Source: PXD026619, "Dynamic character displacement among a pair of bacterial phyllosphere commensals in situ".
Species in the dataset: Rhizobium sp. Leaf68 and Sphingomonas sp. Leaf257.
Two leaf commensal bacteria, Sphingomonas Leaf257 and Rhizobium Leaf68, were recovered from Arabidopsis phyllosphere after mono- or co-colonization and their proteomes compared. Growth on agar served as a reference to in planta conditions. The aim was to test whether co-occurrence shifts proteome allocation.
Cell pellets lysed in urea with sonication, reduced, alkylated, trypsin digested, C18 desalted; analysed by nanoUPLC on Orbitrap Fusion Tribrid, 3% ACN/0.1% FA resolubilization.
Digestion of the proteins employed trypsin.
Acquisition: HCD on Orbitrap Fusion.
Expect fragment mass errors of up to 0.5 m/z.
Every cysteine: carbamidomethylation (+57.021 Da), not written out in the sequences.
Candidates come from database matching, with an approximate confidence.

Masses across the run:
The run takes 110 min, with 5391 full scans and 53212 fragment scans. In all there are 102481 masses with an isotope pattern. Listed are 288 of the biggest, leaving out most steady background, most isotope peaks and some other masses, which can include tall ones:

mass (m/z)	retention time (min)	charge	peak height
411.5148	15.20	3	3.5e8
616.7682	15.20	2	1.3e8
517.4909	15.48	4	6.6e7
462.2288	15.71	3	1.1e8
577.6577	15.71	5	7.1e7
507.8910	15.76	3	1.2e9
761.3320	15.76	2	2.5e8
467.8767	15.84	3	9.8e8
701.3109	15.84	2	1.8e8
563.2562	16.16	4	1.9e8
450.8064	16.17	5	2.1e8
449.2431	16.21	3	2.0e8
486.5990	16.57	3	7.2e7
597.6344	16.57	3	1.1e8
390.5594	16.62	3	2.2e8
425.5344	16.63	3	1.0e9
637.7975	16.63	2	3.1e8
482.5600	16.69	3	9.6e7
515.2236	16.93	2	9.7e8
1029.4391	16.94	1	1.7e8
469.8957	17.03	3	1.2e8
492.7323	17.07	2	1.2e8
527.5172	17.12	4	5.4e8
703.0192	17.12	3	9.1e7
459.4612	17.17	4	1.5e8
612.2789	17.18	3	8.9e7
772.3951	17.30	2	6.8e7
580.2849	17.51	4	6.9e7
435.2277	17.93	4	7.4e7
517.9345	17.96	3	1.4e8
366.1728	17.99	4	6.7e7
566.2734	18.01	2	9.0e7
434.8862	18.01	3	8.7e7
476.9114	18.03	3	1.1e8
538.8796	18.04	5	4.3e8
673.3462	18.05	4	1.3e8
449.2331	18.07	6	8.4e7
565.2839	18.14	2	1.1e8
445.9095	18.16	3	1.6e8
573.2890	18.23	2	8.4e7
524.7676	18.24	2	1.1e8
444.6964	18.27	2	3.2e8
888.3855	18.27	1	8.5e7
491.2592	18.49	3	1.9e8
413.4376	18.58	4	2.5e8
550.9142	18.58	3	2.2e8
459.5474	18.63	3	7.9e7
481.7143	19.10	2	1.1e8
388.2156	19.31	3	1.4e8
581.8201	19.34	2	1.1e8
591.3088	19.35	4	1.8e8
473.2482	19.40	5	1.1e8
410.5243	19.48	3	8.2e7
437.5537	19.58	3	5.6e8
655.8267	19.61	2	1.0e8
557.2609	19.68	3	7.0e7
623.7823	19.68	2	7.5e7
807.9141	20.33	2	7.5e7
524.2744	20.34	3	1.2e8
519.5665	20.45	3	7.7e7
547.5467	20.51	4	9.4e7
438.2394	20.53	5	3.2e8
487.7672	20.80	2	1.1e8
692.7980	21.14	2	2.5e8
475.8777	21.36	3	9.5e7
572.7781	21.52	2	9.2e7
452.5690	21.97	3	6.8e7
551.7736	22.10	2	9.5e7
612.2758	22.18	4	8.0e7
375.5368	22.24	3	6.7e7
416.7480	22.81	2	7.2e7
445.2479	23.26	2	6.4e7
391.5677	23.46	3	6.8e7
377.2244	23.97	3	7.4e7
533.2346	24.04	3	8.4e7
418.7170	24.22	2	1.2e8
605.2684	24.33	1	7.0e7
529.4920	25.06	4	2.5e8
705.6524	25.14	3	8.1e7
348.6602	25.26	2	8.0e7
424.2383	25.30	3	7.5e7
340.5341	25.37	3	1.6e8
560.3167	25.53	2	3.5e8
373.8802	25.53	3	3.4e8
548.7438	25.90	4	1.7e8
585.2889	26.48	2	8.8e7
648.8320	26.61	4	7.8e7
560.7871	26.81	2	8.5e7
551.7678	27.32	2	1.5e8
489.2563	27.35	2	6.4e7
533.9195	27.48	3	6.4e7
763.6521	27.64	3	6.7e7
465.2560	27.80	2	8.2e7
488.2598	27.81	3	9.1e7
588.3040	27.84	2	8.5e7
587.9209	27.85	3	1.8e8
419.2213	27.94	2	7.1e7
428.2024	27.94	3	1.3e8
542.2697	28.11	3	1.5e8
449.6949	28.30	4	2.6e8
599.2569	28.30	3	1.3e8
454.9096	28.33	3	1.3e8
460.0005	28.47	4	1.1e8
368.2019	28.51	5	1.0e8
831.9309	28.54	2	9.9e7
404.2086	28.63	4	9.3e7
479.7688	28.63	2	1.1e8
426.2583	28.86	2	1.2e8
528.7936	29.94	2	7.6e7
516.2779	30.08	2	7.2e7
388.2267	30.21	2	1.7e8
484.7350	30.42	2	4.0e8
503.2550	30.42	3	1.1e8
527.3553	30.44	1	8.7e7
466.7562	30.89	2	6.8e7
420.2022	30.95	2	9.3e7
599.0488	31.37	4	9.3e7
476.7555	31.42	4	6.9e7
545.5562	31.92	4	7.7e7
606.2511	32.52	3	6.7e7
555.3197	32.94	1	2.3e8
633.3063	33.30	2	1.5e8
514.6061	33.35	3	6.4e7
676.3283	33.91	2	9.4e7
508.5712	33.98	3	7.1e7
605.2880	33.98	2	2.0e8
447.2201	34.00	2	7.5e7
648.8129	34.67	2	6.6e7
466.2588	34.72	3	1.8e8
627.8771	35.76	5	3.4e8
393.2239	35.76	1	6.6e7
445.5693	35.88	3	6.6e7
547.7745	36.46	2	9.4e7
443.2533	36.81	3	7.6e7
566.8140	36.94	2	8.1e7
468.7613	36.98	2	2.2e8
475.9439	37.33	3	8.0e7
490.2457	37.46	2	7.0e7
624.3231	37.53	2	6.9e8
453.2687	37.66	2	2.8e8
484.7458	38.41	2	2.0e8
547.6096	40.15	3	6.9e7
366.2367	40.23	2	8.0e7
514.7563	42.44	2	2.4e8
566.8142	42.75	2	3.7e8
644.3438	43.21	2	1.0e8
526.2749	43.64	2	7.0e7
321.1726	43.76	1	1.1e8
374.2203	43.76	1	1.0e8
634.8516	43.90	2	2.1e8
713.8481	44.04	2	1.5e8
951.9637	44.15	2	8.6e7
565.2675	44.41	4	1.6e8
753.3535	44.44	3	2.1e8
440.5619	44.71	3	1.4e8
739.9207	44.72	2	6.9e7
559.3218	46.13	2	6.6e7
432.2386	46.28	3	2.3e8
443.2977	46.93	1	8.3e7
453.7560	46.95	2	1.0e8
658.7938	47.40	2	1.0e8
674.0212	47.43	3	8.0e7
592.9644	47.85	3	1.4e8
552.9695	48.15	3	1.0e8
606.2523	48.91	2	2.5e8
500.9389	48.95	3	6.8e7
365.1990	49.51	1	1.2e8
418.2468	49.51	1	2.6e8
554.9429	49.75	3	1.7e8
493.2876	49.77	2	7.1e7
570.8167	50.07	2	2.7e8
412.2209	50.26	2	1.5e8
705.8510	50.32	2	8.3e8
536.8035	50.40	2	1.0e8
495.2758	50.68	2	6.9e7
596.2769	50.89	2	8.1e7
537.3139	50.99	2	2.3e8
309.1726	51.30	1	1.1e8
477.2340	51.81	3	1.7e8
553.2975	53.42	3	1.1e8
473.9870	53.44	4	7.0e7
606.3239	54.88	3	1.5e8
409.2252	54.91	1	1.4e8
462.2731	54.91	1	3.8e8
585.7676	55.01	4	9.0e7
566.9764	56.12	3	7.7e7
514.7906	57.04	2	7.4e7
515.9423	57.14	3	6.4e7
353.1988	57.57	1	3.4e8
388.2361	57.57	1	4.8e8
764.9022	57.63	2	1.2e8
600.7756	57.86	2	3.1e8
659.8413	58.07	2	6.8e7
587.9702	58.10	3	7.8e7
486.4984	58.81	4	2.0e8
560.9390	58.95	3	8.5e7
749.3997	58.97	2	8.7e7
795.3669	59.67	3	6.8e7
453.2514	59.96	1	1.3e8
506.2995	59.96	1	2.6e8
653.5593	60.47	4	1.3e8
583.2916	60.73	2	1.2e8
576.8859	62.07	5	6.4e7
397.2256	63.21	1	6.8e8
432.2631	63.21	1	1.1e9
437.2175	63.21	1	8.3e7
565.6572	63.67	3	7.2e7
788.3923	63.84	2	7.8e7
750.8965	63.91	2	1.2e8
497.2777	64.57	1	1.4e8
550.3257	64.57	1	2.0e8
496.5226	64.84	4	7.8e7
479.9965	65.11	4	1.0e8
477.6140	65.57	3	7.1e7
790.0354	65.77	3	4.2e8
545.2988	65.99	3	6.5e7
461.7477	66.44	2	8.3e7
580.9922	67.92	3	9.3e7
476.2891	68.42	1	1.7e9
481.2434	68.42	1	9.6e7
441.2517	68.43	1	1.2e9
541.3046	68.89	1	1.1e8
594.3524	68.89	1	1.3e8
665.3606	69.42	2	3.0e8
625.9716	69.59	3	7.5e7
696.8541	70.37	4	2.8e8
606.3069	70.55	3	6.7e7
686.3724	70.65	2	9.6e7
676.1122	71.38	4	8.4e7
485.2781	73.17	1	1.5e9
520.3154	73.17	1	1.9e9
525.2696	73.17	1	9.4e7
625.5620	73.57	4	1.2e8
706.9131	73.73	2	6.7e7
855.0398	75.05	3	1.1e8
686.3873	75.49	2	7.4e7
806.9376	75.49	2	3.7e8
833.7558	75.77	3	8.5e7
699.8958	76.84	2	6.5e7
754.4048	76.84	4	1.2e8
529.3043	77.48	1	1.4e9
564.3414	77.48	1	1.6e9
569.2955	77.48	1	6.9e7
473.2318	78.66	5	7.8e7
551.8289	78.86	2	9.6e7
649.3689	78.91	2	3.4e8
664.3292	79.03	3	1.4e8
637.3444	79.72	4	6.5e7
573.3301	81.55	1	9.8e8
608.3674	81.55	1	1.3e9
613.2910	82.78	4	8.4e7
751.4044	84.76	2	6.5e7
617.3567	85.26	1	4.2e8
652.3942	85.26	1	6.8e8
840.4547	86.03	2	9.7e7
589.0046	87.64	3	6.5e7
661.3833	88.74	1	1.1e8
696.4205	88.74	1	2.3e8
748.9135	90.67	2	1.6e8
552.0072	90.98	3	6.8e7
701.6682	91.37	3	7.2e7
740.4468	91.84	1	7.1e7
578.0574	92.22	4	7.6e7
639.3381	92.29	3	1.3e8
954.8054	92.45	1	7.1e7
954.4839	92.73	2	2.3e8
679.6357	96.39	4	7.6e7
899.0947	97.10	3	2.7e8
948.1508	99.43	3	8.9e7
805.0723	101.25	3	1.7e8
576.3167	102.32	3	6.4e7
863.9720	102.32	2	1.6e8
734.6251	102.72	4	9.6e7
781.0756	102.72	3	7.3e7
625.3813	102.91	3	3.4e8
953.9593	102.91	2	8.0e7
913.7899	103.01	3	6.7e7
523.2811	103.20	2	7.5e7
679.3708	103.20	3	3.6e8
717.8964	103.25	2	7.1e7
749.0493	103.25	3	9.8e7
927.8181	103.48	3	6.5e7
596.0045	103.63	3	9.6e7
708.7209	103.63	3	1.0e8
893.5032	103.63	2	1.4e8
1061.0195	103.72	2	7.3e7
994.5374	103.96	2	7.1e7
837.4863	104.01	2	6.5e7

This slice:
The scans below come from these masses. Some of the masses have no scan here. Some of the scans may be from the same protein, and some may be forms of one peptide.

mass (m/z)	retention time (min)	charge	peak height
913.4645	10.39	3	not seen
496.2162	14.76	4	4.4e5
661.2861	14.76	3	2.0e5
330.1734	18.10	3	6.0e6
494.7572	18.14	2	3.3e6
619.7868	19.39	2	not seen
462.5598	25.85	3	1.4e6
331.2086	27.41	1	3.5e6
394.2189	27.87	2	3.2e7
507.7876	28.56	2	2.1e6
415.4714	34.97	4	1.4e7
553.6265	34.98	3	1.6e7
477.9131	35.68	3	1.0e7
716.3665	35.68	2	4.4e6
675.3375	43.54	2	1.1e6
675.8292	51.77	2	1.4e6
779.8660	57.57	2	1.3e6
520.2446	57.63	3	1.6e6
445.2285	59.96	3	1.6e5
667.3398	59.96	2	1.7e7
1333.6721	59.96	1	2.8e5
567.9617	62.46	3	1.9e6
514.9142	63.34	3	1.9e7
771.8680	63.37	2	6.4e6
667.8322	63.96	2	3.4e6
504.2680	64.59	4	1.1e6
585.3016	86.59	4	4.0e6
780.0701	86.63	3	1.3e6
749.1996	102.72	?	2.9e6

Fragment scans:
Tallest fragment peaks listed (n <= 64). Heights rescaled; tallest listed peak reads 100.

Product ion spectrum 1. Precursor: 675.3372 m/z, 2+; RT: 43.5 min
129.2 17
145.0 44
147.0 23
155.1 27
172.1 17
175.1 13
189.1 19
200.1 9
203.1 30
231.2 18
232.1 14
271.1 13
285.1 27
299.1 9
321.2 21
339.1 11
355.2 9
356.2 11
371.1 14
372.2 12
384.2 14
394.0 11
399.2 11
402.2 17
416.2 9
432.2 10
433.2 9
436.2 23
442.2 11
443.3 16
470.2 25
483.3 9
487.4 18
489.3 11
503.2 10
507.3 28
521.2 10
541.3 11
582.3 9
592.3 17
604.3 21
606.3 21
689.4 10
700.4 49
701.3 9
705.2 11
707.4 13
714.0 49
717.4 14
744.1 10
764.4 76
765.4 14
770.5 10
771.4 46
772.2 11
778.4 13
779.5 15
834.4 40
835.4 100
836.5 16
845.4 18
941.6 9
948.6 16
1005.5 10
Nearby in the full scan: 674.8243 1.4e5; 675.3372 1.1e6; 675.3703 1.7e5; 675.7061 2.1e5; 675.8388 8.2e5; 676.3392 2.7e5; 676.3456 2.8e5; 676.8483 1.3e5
Peak annotations:
ion	m/z
y1 +R	175.1
y2 +G	232.1
y4 +GM[Oxidation]	436.2
y5 +A	507.3
y6 +V	606.3
y7 +T	707.4
y8 +G	764.4
y9 +A	835.4
y10 +L	948.6
y11 +G	1005.5
b2 +VM	231.2
b4 +NG	402.2
y5-H2O	489.3
y7-H2O	689.4
b4-H2O	384.2
a2	203.1
a5	487.4
y8 isotope	765.4
y9 isotope	836.5
First choice: VMNGLAGTVAGM[Oxidation]GR
How sure: near certain

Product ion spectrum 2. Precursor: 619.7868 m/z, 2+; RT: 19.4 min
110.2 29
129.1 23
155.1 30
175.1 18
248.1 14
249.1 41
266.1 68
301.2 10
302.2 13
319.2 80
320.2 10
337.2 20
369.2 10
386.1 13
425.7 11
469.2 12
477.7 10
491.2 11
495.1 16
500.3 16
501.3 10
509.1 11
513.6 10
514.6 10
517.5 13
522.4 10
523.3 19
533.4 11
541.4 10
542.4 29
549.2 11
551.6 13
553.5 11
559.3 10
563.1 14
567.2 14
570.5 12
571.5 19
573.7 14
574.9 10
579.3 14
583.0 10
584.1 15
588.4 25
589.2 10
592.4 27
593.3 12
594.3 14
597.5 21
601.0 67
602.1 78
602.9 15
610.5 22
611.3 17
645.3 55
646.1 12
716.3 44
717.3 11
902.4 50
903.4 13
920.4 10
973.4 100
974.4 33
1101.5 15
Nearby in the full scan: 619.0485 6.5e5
Peak annotations:
ion	m/z
y1 +R	175.1
y3 +GS	319.2
y5 +GD	491.2
y6 +P	588.4
y7 +G	645.3
y8 +A	716.3
y9 +W	902.4
y10 +A	973.4
y11 +Q	1101.5
b2 +HQ	266.1
b3 +A	337.2
b4 +W	523.3
b5 +A	594.3
b9	920.4
y3-H2O	301.2
y3-NH3	302.2
b2-H2O	248.1
b2-NH3	249.1
y6 isotope	589.2
y7 isotope	646.1
y8 isotope	717.3
y10 isotope	974.4
First choice: HQAWAGPGDGSR
How sure: near certain

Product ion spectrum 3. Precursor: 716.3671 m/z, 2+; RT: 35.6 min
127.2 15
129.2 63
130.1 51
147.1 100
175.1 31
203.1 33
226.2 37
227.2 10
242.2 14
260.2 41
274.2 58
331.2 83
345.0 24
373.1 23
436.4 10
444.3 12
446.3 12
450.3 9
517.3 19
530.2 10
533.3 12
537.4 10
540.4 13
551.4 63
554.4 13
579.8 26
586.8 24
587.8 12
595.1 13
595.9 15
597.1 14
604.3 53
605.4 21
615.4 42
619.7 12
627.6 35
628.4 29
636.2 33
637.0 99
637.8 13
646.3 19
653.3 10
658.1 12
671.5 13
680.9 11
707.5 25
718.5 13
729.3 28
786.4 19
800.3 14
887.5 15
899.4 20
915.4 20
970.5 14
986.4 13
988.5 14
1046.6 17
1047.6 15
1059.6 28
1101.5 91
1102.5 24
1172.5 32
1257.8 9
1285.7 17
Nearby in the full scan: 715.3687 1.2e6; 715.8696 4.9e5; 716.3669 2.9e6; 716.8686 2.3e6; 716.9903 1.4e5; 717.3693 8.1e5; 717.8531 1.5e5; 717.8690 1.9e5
Peak annotations:
ion	m/z
y1 +K	147.1
y2 +L	260.2
y3 +A	331.2
y4 +D	446.3
y5 +A	517.3
y6 +E	646.3
y9 +ARD	988.5
y10 +A	1059.6
y10 2+	530.2
y11 2+ +V	579.8
y12 2+ +A	615.4
y13 2+ +M	680.9
b2 +AM	203.1
b3 +A	274.2
b4 +V	373.1
b5 +A	444.3
b7 +AR	671.5
b8 +D	786.4
b9 +E	915.4
b10 +A	986.4
b11 +D	1101.5
b11 2+	551.4
b12 +A	1172.5
b12 2+	586.8
b13 +L	1285.7
y1-H2O	129.2
y2-H2O	242.2
y8-H2O	899.4
y9-H2O	970.5
b7-H2O	653.3
a2	175.1
a9	887.5
parent-H2O 2+	707.5
b11 isotope	1102.5
First choice: AMAVAARDEADALK
How sure: near certain

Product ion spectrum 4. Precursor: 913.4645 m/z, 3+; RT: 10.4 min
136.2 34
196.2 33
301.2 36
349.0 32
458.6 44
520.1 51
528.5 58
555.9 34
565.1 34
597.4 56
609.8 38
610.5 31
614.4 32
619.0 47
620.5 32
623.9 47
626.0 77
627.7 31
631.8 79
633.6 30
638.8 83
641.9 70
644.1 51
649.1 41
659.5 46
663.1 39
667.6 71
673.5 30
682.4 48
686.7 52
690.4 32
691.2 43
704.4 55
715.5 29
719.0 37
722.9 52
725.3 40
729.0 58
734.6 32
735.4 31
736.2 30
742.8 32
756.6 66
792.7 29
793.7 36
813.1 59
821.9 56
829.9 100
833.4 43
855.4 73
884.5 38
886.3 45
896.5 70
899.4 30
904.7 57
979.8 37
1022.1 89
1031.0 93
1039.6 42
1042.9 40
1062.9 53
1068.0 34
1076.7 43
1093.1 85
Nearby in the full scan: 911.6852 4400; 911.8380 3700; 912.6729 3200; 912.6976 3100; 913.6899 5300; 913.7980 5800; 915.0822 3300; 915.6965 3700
Peak annotations: -
First choice: no peptide assigned

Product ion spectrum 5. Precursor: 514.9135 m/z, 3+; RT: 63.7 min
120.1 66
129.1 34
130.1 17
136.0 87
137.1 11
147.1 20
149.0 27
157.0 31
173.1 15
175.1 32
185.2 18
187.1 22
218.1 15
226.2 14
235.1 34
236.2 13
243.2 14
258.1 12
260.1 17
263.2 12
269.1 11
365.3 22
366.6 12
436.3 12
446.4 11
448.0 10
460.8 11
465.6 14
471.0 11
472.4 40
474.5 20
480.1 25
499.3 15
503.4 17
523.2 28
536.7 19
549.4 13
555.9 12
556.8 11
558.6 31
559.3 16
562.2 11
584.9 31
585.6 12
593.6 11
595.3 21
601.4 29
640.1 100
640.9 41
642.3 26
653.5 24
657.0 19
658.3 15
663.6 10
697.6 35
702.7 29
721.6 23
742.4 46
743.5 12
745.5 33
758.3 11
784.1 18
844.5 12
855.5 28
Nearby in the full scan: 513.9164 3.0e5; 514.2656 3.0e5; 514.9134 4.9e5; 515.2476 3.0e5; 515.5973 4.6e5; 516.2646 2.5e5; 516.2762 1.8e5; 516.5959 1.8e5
Peak annotations:
ion	m/z
y1 +K	147.1
y2 +A	218.1
y3 +F	365.3
y4 +D	480.1
y5 +D	595.3
y6 +F	742.4
y7 +L	855.5
y9 2+ +NK	549.4
y11 2+ +AD	642.3
b2 +MQ	260.1
b11 2+	663.6
y1-H2O	129.1
b2-NH3	243.2
imm. F	120.1
y6 isotope	743.5
First choice: MQADNKLFDDFAK
How sure: near certain

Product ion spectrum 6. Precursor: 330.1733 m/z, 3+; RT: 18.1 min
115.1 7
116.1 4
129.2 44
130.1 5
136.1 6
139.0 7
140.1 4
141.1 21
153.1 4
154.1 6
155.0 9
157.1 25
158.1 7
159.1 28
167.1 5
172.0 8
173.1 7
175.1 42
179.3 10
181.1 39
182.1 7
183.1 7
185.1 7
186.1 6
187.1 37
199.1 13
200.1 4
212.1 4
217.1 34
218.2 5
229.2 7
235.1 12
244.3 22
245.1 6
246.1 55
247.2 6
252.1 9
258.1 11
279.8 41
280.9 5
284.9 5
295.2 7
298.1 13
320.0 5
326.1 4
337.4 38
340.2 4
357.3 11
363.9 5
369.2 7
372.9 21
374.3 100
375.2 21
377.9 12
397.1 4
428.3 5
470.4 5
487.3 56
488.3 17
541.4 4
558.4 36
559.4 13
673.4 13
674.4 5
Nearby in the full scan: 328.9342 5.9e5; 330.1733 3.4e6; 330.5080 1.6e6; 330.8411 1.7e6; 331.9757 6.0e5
Peak annotations:
ion	m/z
y1 +R	175.1
y2 +A	246.1
y3 +K	374.3
y4 +L	487.3
y4 2+	244.3
y5 +A	558.4
y5 2+	279.8
y5 3+	187.1
y6 +D	673.4
y6 2+	337.4
y7 2+ +A	372.9
y1-H2O	157.1
y2-NH3	229.2
y3-NH3	357.3
b3-H2O	298.1
a2	217.1
y3 isotope	375.2
y4 isotope	488.3
y5 isotope	559.4
y6 isotope	674.4
First choice: DEADALKAR
How sure: near certain

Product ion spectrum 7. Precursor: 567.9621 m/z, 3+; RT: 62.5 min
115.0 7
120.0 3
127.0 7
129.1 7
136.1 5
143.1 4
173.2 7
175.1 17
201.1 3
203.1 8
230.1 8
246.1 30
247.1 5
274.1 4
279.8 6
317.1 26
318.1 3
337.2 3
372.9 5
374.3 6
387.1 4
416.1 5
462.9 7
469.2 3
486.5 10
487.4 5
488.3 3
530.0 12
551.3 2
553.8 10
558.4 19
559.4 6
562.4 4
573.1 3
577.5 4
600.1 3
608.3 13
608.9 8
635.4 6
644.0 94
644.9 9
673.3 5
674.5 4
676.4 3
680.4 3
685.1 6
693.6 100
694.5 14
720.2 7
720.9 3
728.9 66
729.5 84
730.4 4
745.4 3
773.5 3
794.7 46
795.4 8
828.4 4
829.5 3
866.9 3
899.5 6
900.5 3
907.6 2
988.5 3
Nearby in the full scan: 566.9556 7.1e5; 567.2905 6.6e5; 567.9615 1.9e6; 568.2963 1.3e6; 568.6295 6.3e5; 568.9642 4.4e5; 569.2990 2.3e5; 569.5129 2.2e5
Against scan 6, this peptide measures about 713.37 Da heavier. Shared peaks include that scan's y1, y3, y5, y6 and y6 2+.
Peak annotations:
ion	m/z
y1 +R	175.1
y3 +KA	374.3
y5 +AL	558.4
y6 +D	673.3
y6 2+	337.2
y9 +DEA	988.5
y12 2+ +AAR	644.0
y13 2+ +V	693.6
y15 2+ +MA	794.7
y15 3+	530.0
b1 +[Carbamyl]-A	115.0
b3 +MA	317.1
b4 +V	416.1
b2 or y2	246.1
y14 3+ or b14 3+	486.5
b12 2+ or y11 2+	608.3
y14 2+ or b14 2+	728.9
y5 isotope	559.4
First choice: [Carbamyl]-AMAVAARDEADALKAR
How sure: very likely

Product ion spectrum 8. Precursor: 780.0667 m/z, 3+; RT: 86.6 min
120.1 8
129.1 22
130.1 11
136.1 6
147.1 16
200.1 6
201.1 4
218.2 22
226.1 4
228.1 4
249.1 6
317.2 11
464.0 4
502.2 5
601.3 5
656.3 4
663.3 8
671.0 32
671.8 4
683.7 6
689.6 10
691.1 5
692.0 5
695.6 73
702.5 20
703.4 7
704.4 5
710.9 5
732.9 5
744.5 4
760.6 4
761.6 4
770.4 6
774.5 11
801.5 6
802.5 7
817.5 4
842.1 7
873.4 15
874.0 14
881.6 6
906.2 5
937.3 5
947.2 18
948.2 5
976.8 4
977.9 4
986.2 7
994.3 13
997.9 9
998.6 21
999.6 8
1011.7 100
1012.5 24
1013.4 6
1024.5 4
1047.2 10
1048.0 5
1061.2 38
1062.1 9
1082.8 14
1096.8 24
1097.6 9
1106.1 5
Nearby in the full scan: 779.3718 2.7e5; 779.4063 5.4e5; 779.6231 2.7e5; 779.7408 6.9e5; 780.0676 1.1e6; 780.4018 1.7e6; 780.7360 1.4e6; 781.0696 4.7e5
Peak annotations:
ion	m/z
y1 +K	147.1
y2 +A	218.2
y3 +V	317.2
y11 2+	671.0
y15 2+	842.1
b2 +AR	228.1
b5 +EWI	656.3
b7 +GG	770.4
b9 +LD	998.6
b13 2+	744.5
b15 2+ +EE	873.4
b16 2+ +F	947.2
b17 2+ +E	1011.7
b18 2+ +V	1061.2
b19 2+ +A	1096.8
y1-H2O	129.1
y18-H2O 2+	1047.2
parent-H2O 3+	774.5
imm. F	120.1
b9 isotope	999.6
First choice: AREWIGGLDFVSREEFEVAK
How sure: near certain

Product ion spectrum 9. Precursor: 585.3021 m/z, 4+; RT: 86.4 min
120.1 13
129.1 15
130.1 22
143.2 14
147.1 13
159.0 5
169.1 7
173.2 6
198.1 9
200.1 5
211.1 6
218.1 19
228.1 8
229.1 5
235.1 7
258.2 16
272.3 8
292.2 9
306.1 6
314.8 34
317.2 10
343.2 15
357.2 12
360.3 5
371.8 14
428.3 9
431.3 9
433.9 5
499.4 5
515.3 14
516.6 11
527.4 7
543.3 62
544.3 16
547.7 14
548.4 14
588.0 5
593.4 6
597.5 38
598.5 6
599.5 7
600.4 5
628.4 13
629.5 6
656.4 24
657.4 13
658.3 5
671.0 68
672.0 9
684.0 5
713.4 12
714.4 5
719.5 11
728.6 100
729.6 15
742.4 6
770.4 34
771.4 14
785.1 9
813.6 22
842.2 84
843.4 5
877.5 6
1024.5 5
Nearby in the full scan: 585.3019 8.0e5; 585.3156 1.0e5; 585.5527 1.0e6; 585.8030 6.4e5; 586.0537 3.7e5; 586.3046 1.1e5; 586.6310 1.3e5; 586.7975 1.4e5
Same neutral mass as scan 8, at another charge and at about the same time. Recurring here: scan 8's b2, b5, b7, y1, y2, y3, y11 2+ and y15 2+.
Peak annotations:
ion	m/z
y1 +K	147.1
y2 +A	218.1
y3 +V	317.2
y5 +FE	593.4
y9 2+	547.7
y10 2+ +V	597.5
y11 2+ +F	671.0
y12 2+ +D	728.6
y13 2+ +L	785.1
y14 2+ +G	813.6
y15 2+ +G	842.2
b2 +AR	228.1
b3 +E	357.2
b4 +W	543.3
b4 2+	272.3
b5 +I	656.4
b6 +G	713.4
b7 +G	770.4
y1-H2O	129.1
y1-NH3	130.1
y4-H2O	428.3
y12-H2O 2+	719.5
b2-NH3	211.1
a4	515.3
a5	628.4
a7	742.4
imm. F	120.1
b4 isotope	544.3
b5 isotope	657.4
b6 isotope	714.4
b7 isotope	771.4
First choice: AREWIGGLDFVSREEFEVAK
How sure: near certain

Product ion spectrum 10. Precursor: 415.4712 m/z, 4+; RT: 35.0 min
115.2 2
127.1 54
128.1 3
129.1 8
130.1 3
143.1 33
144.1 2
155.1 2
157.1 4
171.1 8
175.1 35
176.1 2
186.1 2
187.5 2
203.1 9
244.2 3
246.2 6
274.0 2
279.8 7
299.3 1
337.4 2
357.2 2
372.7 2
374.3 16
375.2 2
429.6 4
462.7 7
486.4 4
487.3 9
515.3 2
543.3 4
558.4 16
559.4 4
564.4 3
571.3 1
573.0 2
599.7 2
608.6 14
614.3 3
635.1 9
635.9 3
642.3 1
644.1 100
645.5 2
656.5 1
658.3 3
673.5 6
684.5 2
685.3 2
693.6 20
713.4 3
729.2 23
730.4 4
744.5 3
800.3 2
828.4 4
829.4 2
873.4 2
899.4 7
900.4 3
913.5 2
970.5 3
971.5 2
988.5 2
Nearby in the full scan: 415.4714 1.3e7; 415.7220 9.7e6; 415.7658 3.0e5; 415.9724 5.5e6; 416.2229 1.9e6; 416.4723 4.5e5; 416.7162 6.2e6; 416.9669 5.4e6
Relative to scan 7, the neutral mass is about 43.01 Da lighter. Shared peaks include scan 7's y3, y5, y6, y9, y12 2+ and y13 2+.
Peak annotations:
ion	m/z
y3 +KAR	374.3
y4 +L	487.3
y4 2+	244.2
y5 +A	558.4
y5 2+	279.8
y6 +D	673.5
y7 +A	744.5
y8 +E	873.4
y9 +D	988.5
y10 2+ +R	573.0
y11 2+ +A	608.6
y12 2+ +A	644.1
y13 2+ +V	693.6
y14 2+ +A	729.2
b2 +AM	203.1
y1-H2O	157.1
y9-H2O	970.5
y1 or a2	175.1
y12-H2O 2+ or b13-NH3 2+	635.1
y3 isotope	375.2
y5 isotope	559.4
y9-H2O isotope	971.5
First choice: AMAVAARDEADALKAR
How sure: near certain

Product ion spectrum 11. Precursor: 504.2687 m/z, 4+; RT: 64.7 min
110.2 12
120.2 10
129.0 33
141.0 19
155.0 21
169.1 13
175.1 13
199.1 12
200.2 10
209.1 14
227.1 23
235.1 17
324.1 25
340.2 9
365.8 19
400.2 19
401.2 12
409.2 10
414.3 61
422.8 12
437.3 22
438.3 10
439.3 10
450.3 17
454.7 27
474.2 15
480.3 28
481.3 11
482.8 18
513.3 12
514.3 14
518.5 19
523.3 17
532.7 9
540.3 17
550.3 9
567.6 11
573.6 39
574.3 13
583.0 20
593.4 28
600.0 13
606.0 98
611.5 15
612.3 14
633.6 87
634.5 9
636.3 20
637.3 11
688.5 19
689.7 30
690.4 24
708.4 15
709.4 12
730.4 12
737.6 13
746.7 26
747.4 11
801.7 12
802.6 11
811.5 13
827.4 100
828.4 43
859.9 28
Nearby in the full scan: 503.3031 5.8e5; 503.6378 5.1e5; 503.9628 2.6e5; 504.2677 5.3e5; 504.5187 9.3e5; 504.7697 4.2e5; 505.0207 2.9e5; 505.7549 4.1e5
Peak annotations:
ion	m/z
y1 +R	175.1
y4 +GTF	480.3
y5 +I	593.4
y6 +H	730.4
y6 2+	365.8
y7 +P	827.4
y7 2+	414.3
y9 2+ +AH	518.5
y10 2+ +E	583.0
y11 2+ +T	633.6
y12 2+ +L	689.7
y13 2+ +I	746.7
y15 3+ +PE	573.6
y16 3+ +P	606.0
b2 +AG	129.0
b6	523.3
b7 +I	636.3
imm. F	120.2
y4 isotope	481.3
b7 isotope	637.3
y7 isotope	828.4
First choice: AGAPPEILTEAHPHIGTFR
How sure: near certain

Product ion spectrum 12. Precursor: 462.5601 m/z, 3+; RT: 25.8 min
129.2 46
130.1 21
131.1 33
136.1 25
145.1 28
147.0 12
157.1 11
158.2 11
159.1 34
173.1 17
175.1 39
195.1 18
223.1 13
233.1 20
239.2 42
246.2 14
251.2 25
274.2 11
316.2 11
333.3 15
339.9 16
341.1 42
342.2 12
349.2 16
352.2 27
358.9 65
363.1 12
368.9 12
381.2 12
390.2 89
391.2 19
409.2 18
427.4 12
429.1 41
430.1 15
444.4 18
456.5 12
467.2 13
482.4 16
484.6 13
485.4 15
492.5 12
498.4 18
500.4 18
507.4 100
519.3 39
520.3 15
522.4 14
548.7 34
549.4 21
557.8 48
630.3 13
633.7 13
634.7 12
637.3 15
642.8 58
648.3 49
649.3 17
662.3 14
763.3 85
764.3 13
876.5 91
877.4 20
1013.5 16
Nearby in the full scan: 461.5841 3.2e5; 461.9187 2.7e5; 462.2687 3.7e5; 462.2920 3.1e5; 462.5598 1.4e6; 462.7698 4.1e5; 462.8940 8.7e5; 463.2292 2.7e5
Peak annotations:
ion	m/z
y1 +R	175.1
y2 +A	246.2
y3 +S	333.3
y4 +G	390.2
y5 +E	519.3
y6 +E	648.3
y7 +D	763.3
y8 +L	876.5
y9 +H	1013.5
y9 2+	507.4
y10 2+ +T	557.8
y12 2+ +GL	642.8
y12 3+	429.1
b2 +TG	159.1
y1-H2O	157.1
y6-H2O	630.3
a2	131.1
y4 isotope	391.2
y5 isotope	520.3
y6 isotope	649.3
y7 isotope	764.3
y8 isotope	877.4
First choice: TGLTHLDEEGSAR
How sure: near certain

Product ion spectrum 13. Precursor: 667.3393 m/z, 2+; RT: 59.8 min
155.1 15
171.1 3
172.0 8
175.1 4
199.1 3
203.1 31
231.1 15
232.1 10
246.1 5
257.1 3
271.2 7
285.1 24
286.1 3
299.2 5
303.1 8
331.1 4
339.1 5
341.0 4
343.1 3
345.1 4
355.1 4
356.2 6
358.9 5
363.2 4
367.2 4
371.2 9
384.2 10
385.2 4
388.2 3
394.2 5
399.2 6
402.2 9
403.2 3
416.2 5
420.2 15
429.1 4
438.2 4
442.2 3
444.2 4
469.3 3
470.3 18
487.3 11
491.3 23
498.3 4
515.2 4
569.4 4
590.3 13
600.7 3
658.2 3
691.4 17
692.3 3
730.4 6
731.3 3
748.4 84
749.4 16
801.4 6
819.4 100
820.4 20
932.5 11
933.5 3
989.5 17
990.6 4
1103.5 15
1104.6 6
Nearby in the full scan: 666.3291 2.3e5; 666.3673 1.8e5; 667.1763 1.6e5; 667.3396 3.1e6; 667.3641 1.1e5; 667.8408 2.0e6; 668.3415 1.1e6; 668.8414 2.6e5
Compared with scan 1, the neutral mass is about 16.00 Da lighter. Shared peaks include that scan's b2, b4, y1 and y2. Shifted by that mass: scan 1's y4 to 420.2, y5 to 491.3, y6 to 590.3, y7 to 691.4, y8 to 748.4.
Peak annotations:
ion	m/z
y1 +R	175.1
y2 +G	232.1
y3 +M	363.2
y4 +G	420.2
y5 +A	491.3
y6 +V	590.3
y7 +T	691.4
y8 +G	748.4
y9 +A	819.4
y10 +L	932.5
y11 +G	989.5
y12 +N	1103.5
b2 +VM	231.1
b3 +N	345.1
b4 +G	402.2
b5 +L	515.2
y8-H2O	730.4
y9-H2O	801.4
b4-H2O	384.2
b5-NH3	498.3
b6-NH3	569.4
a2	203.1
a5	487.3
y7 isotope	692.3
y8 isotope	749.4
y9 isotope	820.4
y10 isotope	933.5
y11 isotope	990.6
y12 isotope	1104.6
First choice: VMNGLAGTVAGMGR
How sure: near certain

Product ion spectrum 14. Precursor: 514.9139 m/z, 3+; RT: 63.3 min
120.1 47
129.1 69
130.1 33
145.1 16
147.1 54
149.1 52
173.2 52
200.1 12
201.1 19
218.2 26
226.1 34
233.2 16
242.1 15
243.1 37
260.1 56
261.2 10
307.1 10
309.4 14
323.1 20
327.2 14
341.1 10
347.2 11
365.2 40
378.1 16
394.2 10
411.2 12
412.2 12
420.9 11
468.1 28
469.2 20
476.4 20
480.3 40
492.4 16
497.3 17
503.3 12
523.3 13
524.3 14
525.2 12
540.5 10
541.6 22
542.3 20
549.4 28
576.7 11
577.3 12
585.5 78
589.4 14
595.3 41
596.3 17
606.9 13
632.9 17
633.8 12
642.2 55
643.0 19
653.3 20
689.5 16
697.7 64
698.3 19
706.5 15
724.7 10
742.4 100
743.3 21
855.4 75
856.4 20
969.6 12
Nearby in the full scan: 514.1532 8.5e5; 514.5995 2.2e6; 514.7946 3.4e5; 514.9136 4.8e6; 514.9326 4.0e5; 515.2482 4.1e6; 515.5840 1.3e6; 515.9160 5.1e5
Same precursor as scan 5 and at about the same time. The peaks in common include that scan's y2, y3, y4, y5, y6, y7, y9 2+ and y11 2+.
Peak annotations:
ion	m/z
y1 +K	147.1
y2 +A	218.2
y3 +F	365.2
y4 +D	480.3
y5 +D	595.3
y6 +F	742.4
y7 +L	855.4
y8 2+ +K	492.4
y9 2+ +N	549.4
y10 2+ +D	606.9
y11 2+ +A	642.2
y12 2+ +Q	706.5
b2 +MQ	260.1
y1-H2O	129.1
y2-H2O	200.1
y2-NH3	201.1
y3-H2O	347.2
y5-H2O	577.3
b2-H2O	242.1
b2-NH3	243.1
b9-H2O 2+	523.3
imm. F	120.1
y5 isotope	596.3
y6 isotope	743.3
y7 isotope	856.4
First choice: MQADNKLFDDFAK
How sure: near certain

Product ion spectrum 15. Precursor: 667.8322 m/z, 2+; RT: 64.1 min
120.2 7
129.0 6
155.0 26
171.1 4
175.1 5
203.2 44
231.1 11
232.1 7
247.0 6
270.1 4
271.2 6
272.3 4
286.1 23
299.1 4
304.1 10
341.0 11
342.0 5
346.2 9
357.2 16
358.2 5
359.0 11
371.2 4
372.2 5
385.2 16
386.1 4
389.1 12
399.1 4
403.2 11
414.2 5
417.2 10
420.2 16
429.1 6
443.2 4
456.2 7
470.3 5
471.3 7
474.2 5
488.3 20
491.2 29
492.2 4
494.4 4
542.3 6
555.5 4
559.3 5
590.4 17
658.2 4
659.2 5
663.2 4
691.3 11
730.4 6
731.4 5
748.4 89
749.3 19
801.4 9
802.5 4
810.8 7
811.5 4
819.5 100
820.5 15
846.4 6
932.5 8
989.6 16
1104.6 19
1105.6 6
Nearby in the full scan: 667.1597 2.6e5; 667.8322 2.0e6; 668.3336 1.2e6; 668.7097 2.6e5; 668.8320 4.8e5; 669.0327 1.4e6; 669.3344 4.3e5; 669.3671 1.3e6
Relative to scan 13, the neutral mass is about 0.99 Da heavier. Recurring here: that scan's y4, y5, y6, y7, y8, y9, y10 and y11.
Peak annotations:
ion	m/z
y1 +R	175.1
y2 +G	232.1
y4 +GM	420.2
y5 +A	491.2
y6 +V	590.4
y7 +T	691.3
y8 +G	748.4
y9 +A	819.5
y10 +L	932.5
y11 +G	989.6
y12 +N[Deamidated]	1104.6
b2 +VM	231.1
b3 +N[Deamidated]	346.2
b4 +G	403.2
y5-NH3	474.2
y8-H2O	730.4
y9-H2O	801.4
b4-H2O	385.2
a2	203.2
a5	488.3
a6	559.3
y5 isotope	492.2
y8 isotope	749.3
y9 isotope	820.5
y12 isotope	1105.6
First choice: VMN[Deamidated]GLAGTVAGMGR
How sure: near certain

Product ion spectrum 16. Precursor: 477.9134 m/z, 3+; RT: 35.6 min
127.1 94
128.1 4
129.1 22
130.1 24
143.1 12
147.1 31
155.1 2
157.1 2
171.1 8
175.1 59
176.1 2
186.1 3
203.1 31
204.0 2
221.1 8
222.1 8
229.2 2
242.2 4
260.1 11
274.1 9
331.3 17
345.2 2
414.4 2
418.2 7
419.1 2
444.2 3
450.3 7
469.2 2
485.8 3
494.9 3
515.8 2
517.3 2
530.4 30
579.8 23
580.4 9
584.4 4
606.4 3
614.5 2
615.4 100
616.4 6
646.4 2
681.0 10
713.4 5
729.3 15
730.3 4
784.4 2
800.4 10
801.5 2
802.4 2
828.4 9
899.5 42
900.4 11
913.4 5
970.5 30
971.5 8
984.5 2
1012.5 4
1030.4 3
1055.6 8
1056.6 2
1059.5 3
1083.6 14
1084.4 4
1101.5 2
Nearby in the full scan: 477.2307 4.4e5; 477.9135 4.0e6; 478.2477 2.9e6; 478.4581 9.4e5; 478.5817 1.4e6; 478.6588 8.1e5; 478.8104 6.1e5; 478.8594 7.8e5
The same neutral mass as scan 3, at another charge and at about the same time. Shared peaks include that scan's y3, y5, y6, y10, y10 2+, y11 2+, y12 2+ and y13 2+.
Peak annotations:
ion	m/z
y1 +K	147.1
y2 +L	260.1
y3 +A	331.3
y5 +AD	517.3
y6 +E	646.4
y9 2+ +ARD	494.9
y10 +A	1059.5
y10 2+	530.4
y11 2+ +V	579.8
y12 2+ +A	615.4
y13 2+ +M	681.0
b2 +AM	203.1
b3 +A	274.1
b5 +VA	444.2
b11	1101.5
y1-H2O	129.1
y1-NH3	130.1
y2-H2O	242.2
y12-H2O 2+	606.4
a2	175.1
First choice: AMAVAARDEADALK
How sure: near certain

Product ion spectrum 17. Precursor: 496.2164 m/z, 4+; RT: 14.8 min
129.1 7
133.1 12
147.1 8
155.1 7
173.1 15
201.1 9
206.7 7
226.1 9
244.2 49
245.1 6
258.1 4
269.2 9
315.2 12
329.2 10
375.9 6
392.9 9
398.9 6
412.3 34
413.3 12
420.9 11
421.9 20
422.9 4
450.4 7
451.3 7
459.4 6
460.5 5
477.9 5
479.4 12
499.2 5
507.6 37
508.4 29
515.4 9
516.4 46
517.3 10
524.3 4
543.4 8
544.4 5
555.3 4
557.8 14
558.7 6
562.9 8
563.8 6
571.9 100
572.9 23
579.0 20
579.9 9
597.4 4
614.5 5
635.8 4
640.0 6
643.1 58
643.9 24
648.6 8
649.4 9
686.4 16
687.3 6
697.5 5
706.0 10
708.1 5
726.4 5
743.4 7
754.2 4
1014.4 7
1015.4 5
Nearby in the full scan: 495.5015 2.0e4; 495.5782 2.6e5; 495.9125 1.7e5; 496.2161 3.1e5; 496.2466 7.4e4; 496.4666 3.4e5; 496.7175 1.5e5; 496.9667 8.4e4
Peak annotations:
ion	m/z
y1 +K	147.1
y2 +P	244.2
y3 +A	315.2
y4 +P	412.3
y4 2+	206.7
y6 +NC	686.4
y7 +G	743.4
y8 2+ +P	420.9
b8	1014.4
b8 2+	507.6
b9 2+ +Q	571.9
b12 2+ +PGN	706.0
y1-H2O	129.1
y2-H2O	226.1
y5-NH3	555.3
y7-NH3	726.4
y4 isotope	413.3
y6 isotope	687.3
b8 isotope	1015.4
First choice: ICDRHGCDQPGNCPAPK
How sure: near certain

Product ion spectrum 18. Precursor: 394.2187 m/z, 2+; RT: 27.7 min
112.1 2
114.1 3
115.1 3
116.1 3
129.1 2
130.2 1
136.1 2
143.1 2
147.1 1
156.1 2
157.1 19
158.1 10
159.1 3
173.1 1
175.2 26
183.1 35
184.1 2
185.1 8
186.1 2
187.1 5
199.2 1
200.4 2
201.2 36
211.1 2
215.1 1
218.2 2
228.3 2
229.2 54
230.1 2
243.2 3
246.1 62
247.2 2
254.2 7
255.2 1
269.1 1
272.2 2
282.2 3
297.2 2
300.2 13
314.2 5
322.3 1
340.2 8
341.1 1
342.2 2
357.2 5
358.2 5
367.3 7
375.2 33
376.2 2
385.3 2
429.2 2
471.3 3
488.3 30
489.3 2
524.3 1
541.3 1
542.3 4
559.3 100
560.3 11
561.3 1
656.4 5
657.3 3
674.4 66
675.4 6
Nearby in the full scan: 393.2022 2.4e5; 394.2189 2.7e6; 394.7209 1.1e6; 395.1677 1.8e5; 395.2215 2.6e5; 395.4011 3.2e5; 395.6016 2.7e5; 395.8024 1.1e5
Peak annotations:
ion	m/z
y1 +R	175.2
y2 +A	246.1
y3 +E	375.2
y4 +L	488.3
y5 +A	559.3
y6 +D	674.4
b2 +LD	229.2
b3 +A	300.2
y1-H2O	157.1
y3-H2O	357.2
y3-NH3	358.2
y4-NH3	471.3
y6-H2O	656.4
b3-H2O	282.2
a2	201.2
a3	272.2
y3 isotope	376.2
y4 isotope	489.3
y5 isotope	560.3
y6 isotope	675.4
First choice: LDALEAR
How sure: likely
Other candidates: LDAIEAR (long shot)
These differ only by I and L, which have the same mass.

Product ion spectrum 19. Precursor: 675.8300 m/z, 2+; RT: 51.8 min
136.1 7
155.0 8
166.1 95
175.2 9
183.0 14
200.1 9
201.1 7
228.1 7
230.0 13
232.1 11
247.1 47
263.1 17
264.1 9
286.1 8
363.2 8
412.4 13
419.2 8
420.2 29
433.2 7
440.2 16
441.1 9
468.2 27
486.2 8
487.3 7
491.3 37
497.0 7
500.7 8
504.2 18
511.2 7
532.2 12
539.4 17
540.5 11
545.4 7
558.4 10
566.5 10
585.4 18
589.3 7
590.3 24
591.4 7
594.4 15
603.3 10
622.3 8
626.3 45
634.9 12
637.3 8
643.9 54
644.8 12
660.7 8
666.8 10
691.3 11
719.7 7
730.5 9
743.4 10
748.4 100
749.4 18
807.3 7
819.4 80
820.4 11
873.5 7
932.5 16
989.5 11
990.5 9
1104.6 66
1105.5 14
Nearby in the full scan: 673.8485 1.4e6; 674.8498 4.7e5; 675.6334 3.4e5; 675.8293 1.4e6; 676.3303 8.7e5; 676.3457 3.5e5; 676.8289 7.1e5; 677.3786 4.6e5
Relative to scan 15, this peptide measures about 16.00 Da heavier. The peaks in common include that scan's y5, y6, y7, y8, y9, y10, y11 and y12. Moved by the same mass: scan 15's b2 to 247.1, b4 to 419.2.
Peak annotations:
ion	m/z
y1 +R	175.2
y2 +G	232.1
y3 +M	363.2
y4 +G	420.2
y5 +A	491.3
y6 +V	590.3
y7 +T	691.3
y8 +G	748.4
y9 +A	819.4
y10 +L	932.5
y11 +G	989.5
y12 +N[Deamidated]	1104.6
y13 2+ +M[Oxidation]	626.3
b2 +VM[Oxidation]	247.1
b4 +N[Deamidated]G	419.2
b5 +L	532.2
b6 +A	603.3
y11-H2O 2+	486.2
b6-H2O	585.4
a5	504.2
parent-H2O 2+	666.8
y6 isotope	591.4
y8 isotope	749.4
y9 isotope	820.4
y11 isotope	990.5
y12 isotope	1105.5
First choice: VM[Oxidation]N[Deamidated]GLAGTVAGMGR
How sure: near certain

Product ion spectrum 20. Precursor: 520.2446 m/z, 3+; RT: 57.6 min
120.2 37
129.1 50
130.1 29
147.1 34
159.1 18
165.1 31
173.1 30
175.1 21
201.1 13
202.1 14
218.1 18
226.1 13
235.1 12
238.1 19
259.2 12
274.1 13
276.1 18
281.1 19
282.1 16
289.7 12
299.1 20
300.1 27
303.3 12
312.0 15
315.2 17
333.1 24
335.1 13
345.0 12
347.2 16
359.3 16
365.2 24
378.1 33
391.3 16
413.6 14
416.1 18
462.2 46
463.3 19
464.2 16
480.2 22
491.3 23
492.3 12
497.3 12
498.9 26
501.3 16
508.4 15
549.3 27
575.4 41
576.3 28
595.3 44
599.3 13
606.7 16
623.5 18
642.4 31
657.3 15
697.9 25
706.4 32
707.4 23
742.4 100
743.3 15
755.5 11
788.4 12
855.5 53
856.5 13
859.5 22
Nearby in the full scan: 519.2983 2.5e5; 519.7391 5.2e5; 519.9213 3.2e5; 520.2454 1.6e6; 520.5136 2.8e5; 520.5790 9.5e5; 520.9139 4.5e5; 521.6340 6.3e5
Relative to scan 14, the neutral mass is about 15.99 Da heavier. Shared peaks include scan 14's y3, y4, y5, y6, y7, y9 2+, y11 2+ and y12 2+. Shifted by that mass: that scan's b2 to 276.1.
Peak annotations:
ion	m/z
y1 +K	147.1
y2 +A	218.1
y3 +F	365.2
y4 +D	480.2
y5 +D	595.3
y6 +F	742.4
y7 +L	855.5
y9 2+ +NK	549.3
y11 2+ +AD	642.4
y12 2+ +Q	706.4
b2 +M[Oxidation]Q	276.1
b3 +A	347.2
b4 +D	462.2
y1-H2O	129.1
imm. F	120.2
y6 isotope	743.3
y7 isotope	856.5
First choice: M[Oxidation]QADNKLFDDFAK
How sure: near certain

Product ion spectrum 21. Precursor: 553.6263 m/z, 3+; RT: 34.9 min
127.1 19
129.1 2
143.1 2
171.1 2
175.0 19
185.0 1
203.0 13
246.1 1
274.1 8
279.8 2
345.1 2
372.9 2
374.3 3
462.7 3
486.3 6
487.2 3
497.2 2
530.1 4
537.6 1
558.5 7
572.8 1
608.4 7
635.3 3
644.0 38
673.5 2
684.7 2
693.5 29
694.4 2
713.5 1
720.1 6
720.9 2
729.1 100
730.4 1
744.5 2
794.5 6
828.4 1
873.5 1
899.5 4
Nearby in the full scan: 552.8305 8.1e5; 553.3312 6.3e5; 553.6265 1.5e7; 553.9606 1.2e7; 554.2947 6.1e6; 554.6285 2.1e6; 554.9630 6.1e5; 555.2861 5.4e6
The same neutral mass as scan 10, in a different charge state and at about the same time. Shared peaks include scan 10's y3, y5, y6, y8, y11 2+, y12 2+, y13 2+ and y14 2+.
Peak annotations:
ion	m/z
y1 +R	175.0
y3 +KA	374.3
y5 +AL	558.5
y6 +D	673.5
y8 +EA	873.5
y11 2+ +ARD	608.4
y12 2+ +A	644.0
y13 2+ +V	693.5
y13 3+	462.7
y14 2+ +A	729.1
y15 2+ +M	794.5
y15 3+	530.1
b2 +AM	203.0
b3 +A	274.1
b6-H2O	497.2
a4	345.1
First choice: AMAVAARDEADALKAR
How sure: near certain

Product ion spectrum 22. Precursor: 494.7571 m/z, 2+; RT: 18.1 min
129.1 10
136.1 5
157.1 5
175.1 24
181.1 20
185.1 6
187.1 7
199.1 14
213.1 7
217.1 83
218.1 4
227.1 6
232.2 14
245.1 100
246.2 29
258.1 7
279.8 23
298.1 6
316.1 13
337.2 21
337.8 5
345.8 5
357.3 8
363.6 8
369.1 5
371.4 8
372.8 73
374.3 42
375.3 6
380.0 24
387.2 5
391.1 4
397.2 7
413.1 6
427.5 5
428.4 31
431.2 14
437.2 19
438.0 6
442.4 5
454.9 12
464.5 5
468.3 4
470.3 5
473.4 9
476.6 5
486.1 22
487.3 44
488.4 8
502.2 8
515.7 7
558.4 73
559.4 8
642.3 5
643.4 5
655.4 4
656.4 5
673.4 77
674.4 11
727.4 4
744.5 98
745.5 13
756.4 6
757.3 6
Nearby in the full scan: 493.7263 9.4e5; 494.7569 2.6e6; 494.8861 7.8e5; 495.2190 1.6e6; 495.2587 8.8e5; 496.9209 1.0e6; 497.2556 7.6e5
Same neutral mass as scan 6, at another charge and at about the same time. Shared peaks include that scan's y2, y3, y4, y5, y5 2+, y6, y6 2+ and y7 2+.
Peak annotations:
ion	m/z
y1 +R	175.1
y2 +A	246.2
y3 +K	374.3
y4 +L	487.3
y5 +A	558.4
y5 2+	279.8
y6 +D	673.4
y6 2+	337.2
y7 +A	744.5
y7 2+	372.8
y8 2+ +E	437.2
b2 +DE	245.1
b3 +A	316.1
b4 +D	431.2
b5 +A	502.2
y3-NH3	357.3
y6-H2O	655.4
y6-NH3	656.4
b2-H2O	227.1
b3-H2O	298.1
b4-H2O	413.1
a2	217.1
parent-H2O 2+	486.1
y3 isotope	375.3
y4 isotope	488.4
y5 isotope	559.4
y6 isotope	674.4
y7 isotope	745.5
First choice: DEADALKAR
How sure: near certain

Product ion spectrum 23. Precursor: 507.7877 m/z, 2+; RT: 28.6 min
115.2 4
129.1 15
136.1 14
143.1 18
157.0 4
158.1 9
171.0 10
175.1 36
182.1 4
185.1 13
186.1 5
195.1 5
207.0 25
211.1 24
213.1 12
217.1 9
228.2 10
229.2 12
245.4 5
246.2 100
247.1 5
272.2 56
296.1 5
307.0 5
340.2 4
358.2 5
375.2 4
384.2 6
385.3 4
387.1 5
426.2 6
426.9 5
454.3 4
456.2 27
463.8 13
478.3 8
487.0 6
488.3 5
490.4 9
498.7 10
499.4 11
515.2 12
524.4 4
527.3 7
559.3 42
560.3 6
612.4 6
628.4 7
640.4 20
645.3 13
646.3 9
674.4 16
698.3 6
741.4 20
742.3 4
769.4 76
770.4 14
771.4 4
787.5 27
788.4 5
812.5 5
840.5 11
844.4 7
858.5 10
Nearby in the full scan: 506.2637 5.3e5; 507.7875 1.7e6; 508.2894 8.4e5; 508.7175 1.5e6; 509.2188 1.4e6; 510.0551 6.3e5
Peak annotations:
ion	m/z
y1 +R	175.1
y2 +A	246.2
y3 +E	375.2
y4 +L	488.3
y5 +A	559.3
y6 +D	674.4
y7 +L	787.5
b2 +AR	228.2
b4 +LD	456.2
b5 +A	527.3
b6 +L	640.4
b7 +E	769.4
b8 +A	840.5
y1-H2O	157.0
y1-NH3	158.1
y2-NH3	229.2
y3-NH3	358.2
b2-NH3	211.1
a6	612.4
a7	741.4
a8	812.5
parent-H2O 2+	498.7
y5 isotope	560.3
y7 isotope	788.4
First choice: ARLDALEAR
How sure: near certain

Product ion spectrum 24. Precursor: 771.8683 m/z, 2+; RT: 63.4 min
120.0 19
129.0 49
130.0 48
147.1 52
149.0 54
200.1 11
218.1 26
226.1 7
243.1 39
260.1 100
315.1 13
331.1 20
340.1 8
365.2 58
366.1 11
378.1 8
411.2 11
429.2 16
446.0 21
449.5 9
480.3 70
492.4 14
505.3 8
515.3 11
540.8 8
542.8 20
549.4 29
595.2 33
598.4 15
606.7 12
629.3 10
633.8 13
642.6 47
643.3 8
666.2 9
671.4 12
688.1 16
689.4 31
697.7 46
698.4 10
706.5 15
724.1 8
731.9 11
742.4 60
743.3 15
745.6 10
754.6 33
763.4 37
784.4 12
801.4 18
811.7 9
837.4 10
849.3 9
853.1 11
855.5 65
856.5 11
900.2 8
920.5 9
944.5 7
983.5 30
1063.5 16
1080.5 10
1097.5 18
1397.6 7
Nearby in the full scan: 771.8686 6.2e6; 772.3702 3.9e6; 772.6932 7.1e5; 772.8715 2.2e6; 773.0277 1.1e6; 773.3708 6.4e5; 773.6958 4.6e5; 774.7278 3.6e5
Same neutral mass as scan 14, in a different charge state and at about the same time. Recurring here: that scan's y4, y5, y6, y7, y8 2+, y9 2+, y11 2+ and y12 2+.
Peak annotations:
ion	m/z
y1 +K	147.1
y2 +A	218.1
y3 +F	365.2
y4 +D	480.3
y5 +D	595.2
y6 +F	742.4
y7 +L	855.5
y8 +K	983.5
y8 2+	492.4
y9 +N	1097.5
y9 2+	549.4
y11 2+ +AD	642.6
y12 2+ +Q	706.5
b2 +MQ	260.1
b3 +A	331.1
b7	801.4
b9 +FD	1063.5
y1-H2O	129.0
y2-H2O	200.1
y7-H2O	837.4
y9-NH3	1080.5
b2-NH3	243.1
b4-NH3	429.2
b7-NH3	784.4
imm. F	120.0
y3 isotope	366.1
y6 isotope	743.3
y7 isotope	856.5
First choice: MQADNKLFDDFAK
How sure: near certain

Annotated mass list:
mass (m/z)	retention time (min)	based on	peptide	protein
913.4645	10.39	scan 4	unknown	-
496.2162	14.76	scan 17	ICDRHGCDQPGNCPAPK	J domain-containing protein (A0A147J4Z7)
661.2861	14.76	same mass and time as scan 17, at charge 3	ICDRHGCDQPGNCPAPK	J domain-containing protein (A0A147J4Z7)
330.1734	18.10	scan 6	DEADALKAR	Accessory factor UbiK family protein (A0A147I2W1)
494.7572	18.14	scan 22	DEADALKAR	Accessory factor UbiK family protein (A0A147I2W1)
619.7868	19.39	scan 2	HQAWAGPGDGSR	J domain-containing protein (A0A147J4Z7)
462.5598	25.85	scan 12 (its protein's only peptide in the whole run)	TGLTHLDEEGSAR	moaC (rests on one peptide)
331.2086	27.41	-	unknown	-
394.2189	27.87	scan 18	LDALEAR (I or L uncertain)	Accessory factor UbiK family protein (A0A147I2W1)
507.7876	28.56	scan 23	ARLDALEAR	Accessory factor UbiK family protein (A0A147I2W1)
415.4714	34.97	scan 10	AMAVAARDEADALKAR	Accessory factor UbiK family protein (A0A147I2W1)
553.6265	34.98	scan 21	AMAVAARDEADALKAR	Accessory factor UbiK family protein (A0A147I2W1)
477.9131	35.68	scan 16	AMAVAARDEADALK	Accessory factor UbiK family protein (A0A147I2W1)
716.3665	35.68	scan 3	AMAVAARDEADALK	Accessory factor UbiK family protein (A0A147I2W1)
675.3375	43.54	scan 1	VMNGLAGTVAGM[Oxidation]GR	Accessory factor UbiK family protein (A0A147I2W1)
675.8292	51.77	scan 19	VM[Oxidation]N[Deamidated]GLAGTVAGMGR	Accessory factor UbiK family protein (A0A147I2W1)
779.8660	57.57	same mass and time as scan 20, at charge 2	M[Oxidation]QADNKLFDDFAK	Accessory factor UbiK family protein (A0A147I2W1)
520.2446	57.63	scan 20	M[Oxidation]QADNKLFDDFAK	Accessory factor UbiK family protein (A0A147I2W1)
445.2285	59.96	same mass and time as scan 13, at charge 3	VMNGLAGTVAGMGR	Accessory factor UbiK family protein (A0A147I2W1)
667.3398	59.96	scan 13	VMNGLAGTVAGMGR	Accessory factor UbiK family protein (A0A147I2W1)
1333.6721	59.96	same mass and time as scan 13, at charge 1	VMNGLAGTVAGMGR	Accessory factor UbiK family protein (A0A147I2W1)
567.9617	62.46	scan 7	[Carbamyl]-AMAVAARDEADALKAR	Accessory factor UbiK family protein (A0A147I2W1)
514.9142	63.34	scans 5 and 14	MQADNKLFDDFAK	Accessory factor UbiK family protein (A0A147I2W1)
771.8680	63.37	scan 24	MQADNKLFDDFAK	Accessory factor UbiK family protein (A0A147I2W1)
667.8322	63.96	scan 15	VMN[Deamidated]GLAGTVAGMGR	Accessory factor UbiK family protein (A0A147I2W1)
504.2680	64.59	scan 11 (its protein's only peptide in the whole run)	AGAPPEILTEAHPHIGTFR	NAD(P)/FAD-dependent oxidoreductase (A0A7Y7UTI5) (rests on one peptide)
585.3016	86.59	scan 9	AREWIGGLDFVSREEFEVAK	Accessory factor UbiK family protein (A0A147I2W1)
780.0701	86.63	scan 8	AREWIGGLDFVSREEFEVAK	Accessory factor UbiK family protein (A0A147I2W1)
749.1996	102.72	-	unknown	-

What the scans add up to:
- Scans 1, 3, 5, 6, 7, 8, 9, 10, 13, 14, 15, 16, 18, 19, 20, 21, 22, 23 and 24: 8 peptides of Accessory factor UbiK family protein (HKX05_13175, A0A147I2W1, Sphingomonas sanguinis). These scans cover residues 1-27 and 37-79 of its 89 residues.
- Scans 2 and 17: 2 peptides of J domain-containing protein (N4G62_05180, A0A147J4Z7, Sphingomonas sanguinis). These scans cover residues 30-46 and 98-109 of its 179 residues.